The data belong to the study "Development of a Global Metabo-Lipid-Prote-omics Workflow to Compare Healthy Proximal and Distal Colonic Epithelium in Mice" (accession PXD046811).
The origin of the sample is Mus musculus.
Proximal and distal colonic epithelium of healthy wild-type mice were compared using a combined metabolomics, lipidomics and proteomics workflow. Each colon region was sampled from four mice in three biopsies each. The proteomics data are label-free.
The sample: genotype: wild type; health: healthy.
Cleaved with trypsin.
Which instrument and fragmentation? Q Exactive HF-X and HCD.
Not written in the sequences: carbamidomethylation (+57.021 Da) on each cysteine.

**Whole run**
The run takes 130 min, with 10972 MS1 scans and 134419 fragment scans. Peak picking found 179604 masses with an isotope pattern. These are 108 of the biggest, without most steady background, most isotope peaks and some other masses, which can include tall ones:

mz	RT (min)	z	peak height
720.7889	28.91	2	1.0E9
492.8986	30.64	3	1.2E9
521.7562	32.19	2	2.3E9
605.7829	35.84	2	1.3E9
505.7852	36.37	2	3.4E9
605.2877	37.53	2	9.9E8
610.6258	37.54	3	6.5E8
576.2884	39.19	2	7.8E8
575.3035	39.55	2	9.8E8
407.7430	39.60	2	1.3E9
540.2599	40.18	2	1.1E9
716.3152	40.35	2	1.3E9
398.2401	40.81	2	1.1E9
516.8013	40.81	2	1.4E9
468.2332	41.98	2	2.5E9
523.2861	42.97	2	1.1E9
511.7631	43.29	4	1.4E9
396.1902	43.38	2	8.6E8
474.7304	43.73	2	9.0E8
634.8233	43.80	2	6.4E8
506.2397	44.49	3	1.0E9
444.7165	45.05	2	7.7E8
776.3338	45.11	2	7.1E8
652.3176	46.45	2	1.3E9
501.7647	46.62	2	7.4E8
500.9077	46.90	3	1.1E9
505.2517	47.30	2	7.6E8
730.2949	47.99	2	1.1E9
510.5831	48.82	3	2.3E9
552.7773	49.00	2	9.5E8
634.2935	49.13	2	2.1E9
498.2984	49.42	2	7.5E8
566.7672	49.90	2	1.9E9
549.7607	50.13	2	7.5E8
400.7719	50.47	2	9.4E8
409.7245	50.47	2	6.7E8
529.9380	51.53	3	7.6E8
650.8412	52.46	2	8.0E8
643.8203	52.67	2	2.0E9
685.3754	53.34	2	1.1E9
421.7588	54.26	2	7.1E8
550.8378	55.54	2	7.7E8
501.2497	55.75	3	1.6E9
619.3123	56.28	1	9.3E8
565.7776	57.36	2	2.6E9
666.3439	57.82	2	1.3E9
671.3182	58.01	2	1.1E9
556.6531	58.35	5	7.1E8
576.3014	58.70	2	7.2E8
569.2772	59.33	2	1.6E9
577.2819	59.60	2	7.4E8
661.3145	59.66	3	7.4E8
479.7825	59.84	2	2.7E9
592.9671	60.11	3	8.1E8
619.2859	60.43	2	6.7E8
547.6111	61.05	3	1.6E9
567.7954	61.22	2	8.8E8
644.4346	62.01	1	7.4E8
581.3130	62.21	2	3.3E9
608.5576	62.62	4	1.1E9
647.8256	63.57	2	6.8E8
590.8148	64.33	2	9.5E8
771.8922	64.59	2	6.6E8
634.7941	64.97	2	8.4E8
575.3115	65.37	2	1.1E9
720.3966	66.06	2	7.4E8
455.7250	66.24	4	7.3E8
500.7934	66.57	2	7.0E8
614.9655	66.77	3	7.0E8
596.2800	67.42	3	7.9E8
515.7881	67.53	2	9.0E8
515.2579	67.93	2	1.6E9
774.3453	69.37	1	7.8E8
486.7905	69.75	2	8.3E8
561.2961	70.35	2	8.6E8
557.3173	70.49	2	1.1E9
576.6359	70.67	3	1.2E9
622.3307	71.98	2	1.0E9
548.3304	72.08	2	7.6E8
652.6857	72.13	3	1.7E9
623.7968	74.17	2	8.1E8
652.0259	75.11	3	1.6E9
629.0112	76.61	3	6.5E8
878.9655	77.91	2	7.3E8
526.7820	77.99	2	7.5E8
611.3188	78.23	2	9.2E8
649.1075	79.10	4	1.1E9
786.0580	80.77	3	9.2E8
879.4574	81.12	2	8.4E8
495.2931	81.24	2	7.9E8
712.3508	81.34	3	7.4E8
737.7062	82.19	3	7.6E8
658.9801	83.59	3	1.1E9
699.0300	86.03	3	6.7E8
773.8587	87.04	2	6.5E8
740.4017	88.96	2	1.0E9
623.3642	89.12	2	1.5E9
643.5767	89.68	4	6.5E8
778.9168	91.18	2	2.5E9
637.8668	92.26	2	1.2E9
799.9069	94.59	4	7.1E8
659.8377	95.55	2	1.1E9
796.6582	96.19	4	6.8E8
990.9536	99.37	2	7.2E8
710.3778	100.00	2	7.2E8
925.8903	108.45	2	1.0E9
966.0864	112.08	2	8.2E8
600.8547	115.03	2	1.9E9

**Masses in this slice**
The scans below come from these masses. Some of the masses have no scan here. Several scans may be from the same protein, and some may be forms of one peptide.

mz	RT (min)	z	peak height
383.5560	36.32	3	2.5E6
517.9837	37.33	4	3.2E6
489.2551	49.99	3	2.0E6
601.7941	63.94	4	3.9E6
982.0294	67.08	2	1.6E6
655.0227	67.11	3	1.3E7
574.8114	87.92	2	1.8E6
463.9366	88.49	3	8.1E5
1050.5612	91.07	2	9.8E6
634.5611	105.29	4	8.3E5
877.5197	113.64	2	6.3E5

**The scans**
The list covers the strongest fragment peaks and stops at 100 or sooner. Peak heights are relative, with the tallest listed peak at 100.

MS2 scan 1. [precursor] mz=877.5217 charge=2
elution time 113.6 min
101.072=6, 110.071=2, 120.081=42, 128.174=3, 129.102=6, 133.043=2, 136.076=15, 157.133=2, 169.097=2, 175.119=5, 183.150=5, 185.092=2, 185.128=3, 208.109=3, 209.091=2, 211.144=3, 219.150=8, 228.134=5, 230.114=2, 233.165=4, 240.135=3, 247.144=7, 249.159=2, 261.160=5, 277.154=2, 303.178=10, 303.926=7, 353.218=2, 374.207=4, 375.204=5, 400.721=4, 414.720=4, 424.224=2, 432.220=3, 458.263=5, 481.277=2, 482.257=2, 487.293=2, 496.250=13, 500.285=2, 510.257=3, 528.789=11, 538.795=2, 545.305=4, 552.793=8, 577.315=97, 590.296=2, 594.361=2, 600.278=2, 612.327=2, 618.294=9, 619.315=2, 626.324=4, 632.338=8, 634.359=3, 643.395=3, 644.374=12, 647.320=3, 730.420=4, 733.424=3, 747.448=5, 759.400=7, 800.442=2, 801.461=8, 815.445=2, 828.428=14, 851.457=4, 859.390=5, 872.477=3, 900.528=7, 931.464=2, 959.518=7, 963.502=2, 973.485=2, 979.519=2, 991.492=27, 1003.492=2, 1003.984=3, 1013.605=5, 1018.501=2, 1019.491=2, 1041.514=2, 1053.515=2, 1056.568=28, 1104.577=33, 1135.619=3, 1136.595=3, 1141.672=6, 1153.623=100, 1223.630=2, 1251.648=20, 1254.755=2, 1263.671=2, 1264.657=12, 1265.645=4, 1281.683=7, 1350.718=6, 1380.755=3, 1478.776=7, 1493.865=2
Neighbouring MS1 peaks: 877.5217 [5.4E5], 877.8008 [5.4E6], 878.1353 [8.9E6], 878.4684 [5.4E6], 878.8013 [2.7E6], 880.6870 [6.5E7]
Annotated peaks: 101.072 -> imm Q; 120.081 -> imm F; 175.119 -> y1; 233.165 -> a2; 261.160 -> b2; 500.285 -> b5; 643.395 -> y6; 730.420 -> y7; 747.448 -> y15^2+; 801.461 -> y8; 900.528 -> y9; 1013.605 -> y10; 1141.672 -> y11; 1254.755 -> y12; 1493.865 -> y15
Possible identities:
1. IFPAALQLVASGAVQLR (confidence 90%)
From: Trifunctional purine biosynthetic protein adenosine-3 (Gart, Q64737)
Probable second peptide in the scan: KTDLCPIYIFVQPPSLDVLEQR (3+, m/z 877.80): 303.178 -> y2; 432.220 -> y3; 458.263 -> b4; 545.305 -> y4; 618.294 -> b5; 644.374 -> y5; 759.400 -> y6; 828.428 -> b7; 959.518 -> y8; 991.492 -> b8; 1056.568 -> y9; 1104.577 -> b9; 1153.623 -> y10; 1251.648 -> b10; 1281.683 -> y11; 1350.718 -> b11; 1380.755 -> y12; 1478.776 -> b12

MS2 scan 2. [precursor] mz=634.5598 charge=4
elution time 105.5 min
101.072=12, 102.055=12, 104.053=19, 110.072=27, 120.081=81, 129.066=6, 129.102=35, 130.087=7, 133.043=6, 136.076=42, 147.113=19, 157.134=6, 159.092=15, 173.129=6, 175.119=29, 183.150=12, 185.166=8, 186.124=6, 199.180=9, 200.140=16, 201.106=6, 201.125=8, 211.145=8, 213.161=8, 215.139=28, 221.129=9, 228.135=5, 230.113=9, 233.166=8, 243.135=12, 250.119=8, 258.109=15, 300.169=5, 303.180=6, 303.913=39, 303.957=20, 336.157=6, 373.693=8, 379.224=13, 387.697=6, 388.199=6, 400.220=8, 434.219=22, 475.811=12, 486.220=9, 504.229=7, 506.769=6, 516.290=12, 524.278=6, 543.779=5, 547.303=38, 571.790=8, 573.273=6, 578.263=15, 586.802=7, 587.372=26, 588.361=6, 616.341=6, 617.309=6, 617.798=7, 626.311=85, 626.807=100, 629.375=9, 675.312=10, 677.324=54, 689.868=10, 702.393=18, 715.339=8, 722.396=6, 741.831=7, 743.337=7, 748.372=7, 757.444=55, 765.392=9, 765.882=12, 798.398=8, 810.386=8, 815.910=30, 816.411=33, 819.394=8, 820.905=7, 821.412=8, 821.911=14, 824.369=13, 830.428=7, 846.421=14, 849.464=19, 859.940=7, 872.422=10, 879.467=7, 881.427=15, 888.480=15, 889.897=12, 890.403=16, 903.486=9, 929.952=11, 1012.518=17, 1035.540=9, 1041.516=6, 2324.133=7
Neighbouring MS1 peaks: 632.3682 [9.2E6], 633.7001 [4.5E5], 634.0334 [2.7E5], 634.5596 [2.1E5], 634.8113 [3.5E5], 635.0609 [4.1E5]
Annotated peaks: 101.072 -> imm Q; 102.055 -> imm E; 104.053 -> imm M; 110.072 -> imm H; 120.081 -> imm F; 136.076 -> imm Y; 175.119 -> y1; 250.119 -> a2; 303.180 -> y2; 379.224 -> y6^2+; 387.697 -> b7^2+; 388.199 -> b3-18; 400.220 -> internal KGDV; 434.219 -> y3; 547.303 -> y4; 578.263 -> b5; 586.802 -> y9^2+; 677.324 -> b6; 741.831 -> b13-18^2+; 757.444 -> y6; 765.392 -> y12^2+; 815.910 -> y13^2+; 816.411 -> y13^2+ M+1; 824.369 -> b14^2+; 872.422 -> y14-18^2+; 881.427 -> y14^2+; 888.480 -> y7; 889.897 -> b15^2+; 890.403 -> b15^2+ M+1; 929.952 -> y15^2+; 1035.540 -> y8
Possible identities:
1. NYKGDVPMTEIDHFMPLLMQR (confidence 99%)
From: AP-1 complex subunit mu-2 (Ap1m2, Q9WVP1)

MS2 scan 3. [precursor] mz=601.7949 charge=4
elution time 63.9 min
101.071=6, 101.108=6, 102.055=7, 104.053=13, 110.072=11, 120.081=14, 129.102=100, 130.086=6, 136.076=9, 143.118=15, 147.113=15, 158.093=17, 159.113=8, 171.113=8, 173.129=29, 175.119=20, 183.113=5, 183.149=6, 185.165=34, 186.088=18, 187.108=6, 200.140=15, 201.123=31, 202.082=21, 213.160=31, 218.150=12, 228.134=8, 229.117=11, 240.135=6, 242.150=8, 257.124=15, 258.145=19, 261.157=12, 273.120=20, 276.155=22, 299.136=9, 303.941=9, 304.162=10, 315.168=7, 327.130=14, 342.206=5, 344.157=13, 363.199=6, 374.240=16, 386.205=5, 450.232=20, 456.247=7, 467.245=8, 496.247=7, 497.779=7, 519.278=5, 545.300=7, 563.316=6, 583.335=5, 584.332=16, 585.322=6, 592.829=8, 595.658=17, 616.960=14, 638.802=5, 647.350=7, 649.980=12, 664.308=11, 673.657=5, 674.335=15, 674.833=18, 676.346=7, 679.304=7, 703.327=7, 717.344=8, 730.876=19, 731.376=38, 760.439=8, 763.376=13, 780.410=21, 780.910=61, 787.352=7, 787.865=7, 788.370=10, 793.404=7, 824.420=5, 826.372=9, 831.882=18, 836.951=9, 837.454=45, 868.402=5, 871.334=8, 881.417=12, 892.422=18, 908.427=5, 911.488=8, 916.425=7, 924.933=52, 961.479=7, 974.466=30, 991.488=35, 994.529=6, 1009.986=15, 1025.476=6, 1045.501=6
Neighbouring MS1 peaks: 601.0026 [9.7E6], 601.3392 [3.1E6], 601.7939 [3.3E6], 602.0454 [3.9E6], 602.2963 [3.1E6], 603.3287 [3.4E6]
Annotated peaks: 101.071 -> imm Q; 101.108 -> imm K; 102.055 -> imm E; 110.072 -> imm H; 120.081 -> imm F; 129.102 -> y1-18; 130.086 -> y1-17; 147.113 -> y1; 173.129 -> a2; 183.113 -> b2-18; 201.123 -> b2; 242.150 -> internal AAV; 257.124 -> internal NAA; 258.145 -> y2-18; 273.120 -> internal SNA; 276.155 -> y2; 315.168 -> b3; 344.157 -> internal SNAA; 386.205 -> b4; 519.278 -> y4; 616.960 -> y16^3+; 649.980 -> y17^3+; 673.657 -> y18^3+; 679.304 -> y5; 717.344 -> y12^2+; 826.372 -> y6; 831.882 -> y14^2+; 881.417 -> y15^2+; 916.425 -> y16-17^2+; 924.933 -> y16^2+; 974.466 -> y17^2+; 1009.986 -> y18^2+; 1025.476 -> y8; 1045.501 -> y19^2+
Possible identities:
1. ISNAAVSVNDHSALAQFCKDEK (confidence 99%)
From: Trifunctional purine biosynthetic protein adenosine-3 (Gart, Q64737)
Probable second peptide in the scan: LHMDMENLQEEKDTEISSTR (4+, m/z 602.28): 175.119 -> y1; 363.199 -> y3; 450.232 -> y4; 563.316 -> y5; 793.404 -> y7; 908.427 -> y8

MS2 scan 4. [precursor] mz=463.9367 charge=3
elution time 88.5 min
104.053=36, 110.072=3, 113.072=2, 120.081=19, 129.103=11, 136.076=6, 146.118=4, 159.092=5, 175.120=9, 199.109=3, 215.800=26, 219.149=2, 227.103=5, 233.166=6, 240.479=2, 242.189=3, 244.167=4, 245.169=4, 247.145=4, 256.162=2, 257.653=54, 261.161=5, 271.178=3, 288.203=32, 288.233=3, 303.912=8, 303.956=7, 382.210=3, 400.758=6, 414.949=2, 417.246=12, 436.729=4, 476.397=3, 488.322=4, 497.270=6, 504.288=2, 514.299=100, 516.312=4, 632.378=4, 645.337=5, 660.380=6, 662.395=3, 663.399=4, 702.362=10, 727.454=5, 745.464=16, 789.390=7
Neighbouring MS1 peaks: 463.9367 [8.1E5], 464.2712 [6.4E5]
Annotated peaks: 104.053 -> imm M; 120.081 -> imm F; 175.120 -> y1; 199.109 -> internal PE-28; 219.149 -> internal VF-28; 227.103 -> internal PE; 233.166 -> internal FL-28; 242.189 -> b2; 247.145 -> internal VF; 257.653 -> y4^2+; 261.161 -> internal FL; 271.178 -> y2-17; 288.203 -> y2; 417.246 -> y3; 488.322 -> b4; 497.270 -> y4-17; 514.299 -> y4; 645.337 -> y5; 702.362 -> y6; 727.454 -> b7-18; 745.464 -> b7; 789.390 -> y7
Possible identities:
1. LKVFLSGMPELR (confidence 99%)
From: AP-1 complex subunit mu-2 (Ap1m2, Q9WVP1)

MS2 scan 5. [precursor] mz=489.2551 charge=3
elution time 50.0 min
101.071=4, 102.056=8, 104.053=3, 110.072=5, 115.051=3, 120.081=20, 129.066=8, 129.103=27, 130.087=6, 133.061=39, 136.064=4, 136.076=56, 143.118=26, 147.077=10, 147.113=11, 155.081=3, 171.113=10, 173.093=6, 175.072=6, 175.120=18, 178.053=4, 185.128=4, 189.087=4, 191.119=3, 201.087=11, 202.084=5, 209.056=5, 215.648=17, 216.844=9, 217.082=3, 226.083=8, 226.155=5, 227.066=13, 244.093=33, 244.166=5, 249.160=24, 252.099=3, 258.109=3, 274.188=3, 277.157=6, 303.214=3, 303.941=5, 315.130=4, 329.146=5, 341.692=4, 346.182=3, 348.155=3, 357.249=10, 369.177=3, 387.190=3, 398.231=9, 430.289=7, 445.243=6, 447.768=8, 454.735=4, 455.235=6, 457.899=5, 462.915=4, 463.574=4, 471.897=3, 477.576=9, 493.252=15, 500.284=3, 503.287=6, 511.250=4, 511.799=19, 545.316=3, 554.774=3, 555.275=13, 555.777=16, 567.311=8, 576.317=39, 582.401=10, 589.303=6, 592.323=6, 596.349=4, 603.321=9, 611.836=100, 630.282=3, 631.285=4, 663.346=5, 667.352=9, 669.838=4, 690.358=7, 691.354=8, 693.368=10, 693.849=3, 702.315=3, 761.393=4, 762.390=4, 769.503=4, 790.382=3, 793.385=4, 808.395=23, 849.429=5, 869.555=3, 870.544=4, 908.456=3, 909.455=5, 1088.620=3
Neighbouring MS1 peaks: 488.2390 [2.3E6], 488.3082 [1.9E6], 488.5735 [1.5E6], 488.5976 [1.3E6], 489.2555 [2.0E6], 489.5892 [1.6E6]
Annotated peaks: 101.071 -> imm Q; 102.056 -> imm E; 110.072 -> imm H; 175.120 -> y1; 215.648 -> y3^2+; 226.083 -> b2-18; 227.066 -> b2-17; 244.093 -> b2; 315.130 -> b3; 329.146 -> internal QAE; 341.692 -> y5^2+; 398.231 -> y6^2+; 430.289 -> y3; 447.768 -> y7^2+; 503.287 -> y8-17^2+; 511.799 -> y8^2+; 545.316 -> y4; 567.311 -> y9-18^2+; 576.317 -> y9^2+; 603.321 -> y10-17^2+; 611.836 -> y10^2+; 667.352 -> y11-17^2+
Possible identities:
1. DQAEQVLHDVRR (confidence 99%)
From: Trifunctional purine biosynthetic protein adenosine-3 (Gart, Q64737)
Probable second peptide in the scan: AVDTVFNGR (2+, m/z 489.75): 171.113 -> b2; 346.182 -> y3; 387.190 -> b4; 493.252 -> y4; 592.323 -> y5; 693.368 -> y6; 808.395 -> y7

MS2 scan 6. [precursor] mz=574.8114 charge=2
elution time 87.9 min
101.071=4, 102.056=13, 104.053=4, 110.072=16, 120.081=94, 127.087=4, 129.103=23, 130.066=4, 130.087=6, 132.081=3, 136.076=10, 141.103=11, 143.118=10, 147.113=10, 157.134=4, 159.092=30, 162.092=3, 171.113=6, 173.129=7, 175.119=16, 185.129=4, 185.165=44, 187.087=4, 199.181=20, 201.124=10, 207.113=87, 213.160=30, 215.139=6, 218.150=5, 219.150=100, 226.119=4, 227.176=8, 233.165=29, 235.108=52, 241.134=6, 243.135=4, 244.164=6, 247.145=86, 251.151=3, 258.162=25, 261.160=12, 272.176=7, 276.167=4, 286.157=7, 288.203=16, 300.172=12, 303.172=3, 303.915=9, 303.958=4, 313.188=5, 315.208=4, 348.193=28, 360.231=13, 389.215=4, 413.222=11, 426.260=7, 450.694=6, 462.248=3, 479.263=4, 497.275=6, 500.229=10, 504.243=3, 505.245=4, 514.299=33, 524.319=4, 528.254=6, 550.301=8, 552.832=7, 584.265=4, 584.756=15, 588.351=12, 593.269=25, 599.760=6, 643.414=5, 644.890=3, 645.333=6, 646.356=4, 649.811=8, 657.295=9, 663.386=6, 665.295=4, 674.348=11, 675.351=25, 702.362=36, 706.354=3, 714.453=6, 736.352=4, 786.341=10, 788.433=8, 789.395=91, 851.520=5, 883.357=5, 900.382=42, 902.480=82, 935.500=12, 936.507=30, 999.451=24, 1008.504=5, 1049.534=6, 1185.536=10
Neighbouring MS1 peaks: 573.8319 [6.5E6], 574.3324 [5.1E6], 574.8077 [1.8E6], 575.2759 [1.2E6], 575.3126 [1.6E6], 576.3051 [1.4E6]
Relative to scan 4, this peptide measures about 241.18 Da lighter. Shared peaks include scan 4's y1, y2, y4, y6 and y7. Moved by the same mass: that scan's b4 to 247.145 (b2 here).
Annotated peaks: 102.056 -> imm E; 104.053 -> imm M; 120.081 -> imm F; 175.119 -> y1; 219.150 -> a2; 247.145 -> b2; 288.203 -> y2; 348.193 -> internal FLS; 360.231 -> b3; 497.275 -> y4-17; 514.299 -> y4; 702.362 -> y6; 789.395 -> y7; 902.480 -> y8
Possible identities:
1. VFLSGMPELR (confidence 99%)
From: AP-1 complex subunit mu-2 (Ap1m2, Q9WVP1) (or a close relative)

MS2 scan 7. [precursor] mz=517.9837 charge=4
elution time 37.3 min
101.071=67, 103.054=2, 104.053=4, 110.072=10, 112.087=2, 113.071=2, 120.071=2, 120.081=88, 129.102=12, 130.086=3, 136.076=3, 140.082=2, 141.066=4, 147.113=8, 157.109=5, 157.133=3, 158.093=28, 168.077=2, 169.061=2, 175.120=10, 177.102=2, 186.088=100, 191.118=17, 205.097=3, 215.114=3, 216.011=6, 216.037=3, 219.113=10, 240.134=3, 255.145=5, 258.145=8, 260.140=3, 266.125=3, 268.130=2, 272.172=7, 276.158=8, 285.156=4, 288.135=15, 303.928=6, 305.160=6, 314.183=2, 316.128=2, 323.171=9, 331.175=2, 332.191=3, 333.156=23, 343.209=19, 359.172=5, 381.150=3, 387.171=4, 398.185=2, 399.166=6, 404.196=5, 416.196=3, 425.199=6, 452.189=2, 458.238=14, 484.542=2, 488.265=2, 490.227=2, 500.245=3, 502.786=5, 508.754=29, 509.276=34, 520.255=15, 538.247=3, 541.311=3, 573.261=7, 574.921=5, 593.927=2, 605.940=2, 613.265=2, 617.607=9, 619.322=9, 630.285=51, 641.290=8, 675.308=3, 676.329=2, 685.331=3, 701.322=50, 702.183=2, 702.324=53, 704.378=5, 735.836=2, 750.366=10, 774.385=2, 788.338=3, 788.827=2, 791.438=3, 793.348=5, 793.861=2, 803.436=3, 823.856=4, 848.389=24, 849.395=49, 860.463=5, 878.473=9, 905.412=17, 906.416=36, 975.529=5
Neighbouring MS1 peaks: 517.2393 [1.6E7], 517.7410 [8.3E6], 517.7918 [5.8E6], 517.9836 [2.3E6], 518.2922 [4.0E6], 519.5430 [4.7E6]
Annotated peaks: 101.071 -> imm Q; 110.072 -> imm H; 120.081 -> imm F; 129.102 -> y1-18; 130.086 -> y1-17; 147.113 -> y1; 191.118 -> a2; 219.113 -> b2; 258.145 -> y2-18; 276.158 -> y2; 538.247 -> y4; 574.921 -> y15^3+; 593.927 -> y16^3+; 617.607 -> y17^3+; 641.290 -> y18^3+; 675.308 -> y5; 735.836 -> y13^2+; 774.385 -> y6; 793.348 -> y14^2+
Possible identities:
1. FAAGHDAEGSQSHVHFDEK (confidence 99%)
From: Adipose-secreted signaling protein (Adissp, Q9D1K7)

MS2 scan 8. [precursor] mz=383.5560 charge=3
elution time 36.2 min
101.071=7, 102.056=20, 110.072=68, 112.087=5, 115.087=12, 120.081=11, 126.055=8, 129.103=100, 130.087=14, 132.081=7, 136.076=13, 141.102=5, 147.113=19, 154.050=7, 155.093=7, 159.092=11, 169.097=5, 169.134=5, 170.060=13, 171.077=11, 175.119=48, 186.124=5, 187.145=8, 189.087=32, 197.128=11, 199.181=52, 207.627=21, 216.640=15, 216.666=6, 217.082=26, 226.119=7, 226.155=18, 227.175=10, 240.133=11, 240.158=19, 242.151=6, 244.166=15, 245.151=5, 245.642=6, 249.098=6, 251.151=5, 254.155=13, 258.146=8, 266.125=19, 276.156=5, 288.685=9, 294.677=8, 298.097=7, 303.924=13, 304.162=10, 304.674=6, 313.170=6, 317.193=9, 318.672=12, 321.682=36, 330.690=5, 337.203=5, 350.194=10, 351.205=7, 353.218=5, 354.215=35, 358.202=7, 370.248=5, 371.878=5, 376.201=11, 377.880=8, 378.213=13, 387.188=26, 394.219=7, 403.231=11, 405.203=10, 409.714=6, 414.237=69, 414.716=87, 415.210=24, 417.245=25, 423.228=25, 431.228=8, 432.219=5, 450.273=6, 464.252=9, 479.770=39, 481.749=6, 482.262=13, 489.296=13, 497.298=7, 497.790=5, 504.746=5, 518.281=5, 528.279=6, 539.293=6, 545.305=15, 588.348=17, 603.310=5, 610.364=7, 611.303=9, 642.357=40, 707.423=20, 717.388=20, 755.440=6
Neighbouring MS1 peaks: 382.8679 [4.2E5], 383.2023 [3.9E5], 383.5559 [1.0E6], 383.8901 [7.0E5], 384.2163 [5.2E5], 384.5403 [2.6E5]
Annotated peaks: 101.071 -> imm Q; 102.056 -> imm E; 110.072 -> imm H; 112.087 -> imm R-17; 175.119 -> y1; 245.151 -> b4-18^2+; 245.642 -> b4-17^2+; 249.098 -> b2-17; 254.155 -> b4^2+; 266.125 -> b2; 304.162 -> y2; 313.170 -> y5-17^2+; 321.682 -> y5^2+; 358.202 -> b6-17^2+; 370.248 -> internal QKL; 377.880 -> p-17^3+; 394.219 -> b3; 417.245 -> y3; 489.296 -> b4-18; 497.298 -> y8-18^2+; 497.790 -> y8-17^2+; 528.279 -> y4-17; 545.305 -> y4; 642.357 -> y5; 755.440 -> y6
Possible identities:
1. HQKLPQLER (confidence 99%)
From: Trifunctional purine biosynthetic protein adenosine-3 (Gart, Q64737)

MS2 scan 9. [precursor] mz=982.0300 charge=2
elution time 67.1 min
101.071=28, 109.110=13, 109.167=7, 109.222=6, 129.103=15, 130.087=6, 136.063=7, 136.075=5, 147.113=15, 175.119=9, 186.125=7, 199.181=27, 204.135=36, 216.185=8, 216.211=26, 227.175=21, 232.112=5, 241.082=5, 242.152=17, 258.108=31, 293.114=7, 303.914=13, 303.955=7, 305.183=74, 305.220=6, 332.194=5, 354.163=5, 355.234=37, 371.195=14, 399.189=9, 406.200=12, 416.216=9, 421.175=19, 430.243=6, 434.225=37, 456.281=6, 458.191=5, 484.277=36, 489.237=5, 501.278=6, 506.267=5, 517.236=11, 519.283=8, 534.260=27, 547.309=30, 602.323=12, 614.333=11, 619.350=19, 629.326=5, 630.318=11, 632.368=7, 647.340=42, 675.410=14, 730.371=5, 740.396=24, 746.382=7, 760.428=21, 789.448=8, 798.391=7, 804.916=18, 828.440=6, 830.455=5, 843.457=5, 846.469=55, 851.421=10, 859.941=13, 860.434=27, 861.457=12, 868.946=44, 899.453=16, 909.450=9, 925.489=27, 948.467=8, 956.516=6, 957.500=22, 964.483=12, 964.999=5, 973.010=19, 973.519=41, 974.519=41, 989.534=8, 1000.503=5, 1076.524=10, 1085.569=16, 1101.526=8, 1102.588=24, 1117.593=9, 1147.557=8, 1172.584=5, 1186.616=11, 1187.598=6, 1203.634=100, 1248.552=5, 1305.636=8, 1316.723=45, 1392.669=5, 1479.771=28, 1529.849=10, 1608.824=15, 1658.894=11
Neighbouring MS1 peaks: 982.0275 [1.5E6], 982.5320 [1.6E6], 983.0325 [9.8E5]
Annotated peaks: 101.071 -> imm Q; 129.103 -> y1-18; 130.087 -> y1-17; 136.075 -> imm Y; 147.113 -> y1; 186.125 -> y2-18; 199.181 -> a2; 204.135 -> y2; 227.175 -> b2; 242.152 -> internal LQ; 258.108 -> internal QE; 293.114 -> internal EY; 305.183 -> y3; 355.234 -> b3; 371.195 -> internal LQE; 406.200 -> internal EYI; 416.216 -> y4-18; 421.175 -> internal QEY; 434.225 -> y4; 456.281 -> a4; 484.277 -> b4; 534.260 -> internal LQEY; 547.309 -> y5; 602.323 -> y11^2+; 619.350 -> a5; 629.326 -> b5-18; 630.318 -> b5-17; 647.340 -> b5; 675.410 -> y6; 740.396 -> y13^2+; 760.428 -> b6; 789.448 -> y7; 804.916 -> y14^2+; 843.457 -> b7-18; 846.469 -> y8; 859.941 -> y15-18^2+; 860.434 -> y15-17^2+; 868.946 -> y15^2+; 925.489 -> y16^2+; 956.516 -> y9-18; 957.500 -> y9-17; 973.519 -> p-17^2+; 974.519 -> y9; 989.534 -> b8; 1085.569 -> y10-17; 1102.588 -> y10; 1117.593 -> b9; 1186.616 -> y11-17; 1203.634 -> y11; 1316.723 -> y12; 1479.771 -> y13; 1529.849 -> b13; 1608.824 -> y14; 1658.894 -> b14
Possible identities:
1. ILQEYITQQGNKLETGK (confidence 99%)
From: AP-1 complex subunit mu-2 (Ap1m2, Q9WVP1)
Probable second peptide in the scan: SPADSLSSAAGASELSAEGAGK (2+, m/z 981.97): 332.194 -> y4; 458.191 -> b5; 948.467 -> y10; 1076.524 -> y12; 1147.557 -> y13; 1305.636 -> y15; 1392.669 -> y16

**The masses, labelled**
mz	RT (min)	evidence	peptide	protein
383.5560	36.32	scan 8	HQKLPQLER	Gart
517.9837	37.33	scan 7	FAAGHDAEGSQSHVHFDEK	Adissp
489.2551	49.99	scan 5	DQAEQVLHDVRR	Gart
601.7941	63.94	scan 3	ISNAAVSVNDHSALAQFCKDEK	Gart
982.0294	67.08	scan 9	ILQEYITQQGNKLETGK	Ap1m2
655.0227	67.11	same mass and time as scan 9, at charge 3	ILQEYITQQGNKLETGK	Ap1m2
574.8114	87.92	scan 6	VFLSGMPELR	Ap1m2 (or a close relative)
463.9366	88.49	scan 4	LKVFLSGMPELR	Ap1m2
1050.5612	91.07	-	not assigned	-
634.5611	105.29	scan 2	NYKGDVPMTEIDHFMPLLMQR	Ap1m2
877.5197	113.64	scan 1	IFPAALQLVASGAVQLR	Gart

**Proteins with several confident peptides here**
- Scans 1, 3, 5 and 8: 4 peptides of Trifunctional purine biosynthetic protein adenosine-3 (Gart, Q64737). These scans cover residues 45-66, 596-604, 744-755 and 983-999 of its 1010 residues.
- Scans 2, 4, 6 and 9: 4 peptides of AP-1 complex subunit mu-2 (Ap1m2, Q9WVP1). These scans cover residues 20-40, 130-146 and 200-211 of its 423 residues. 1 of the peptides could also come from a close relative.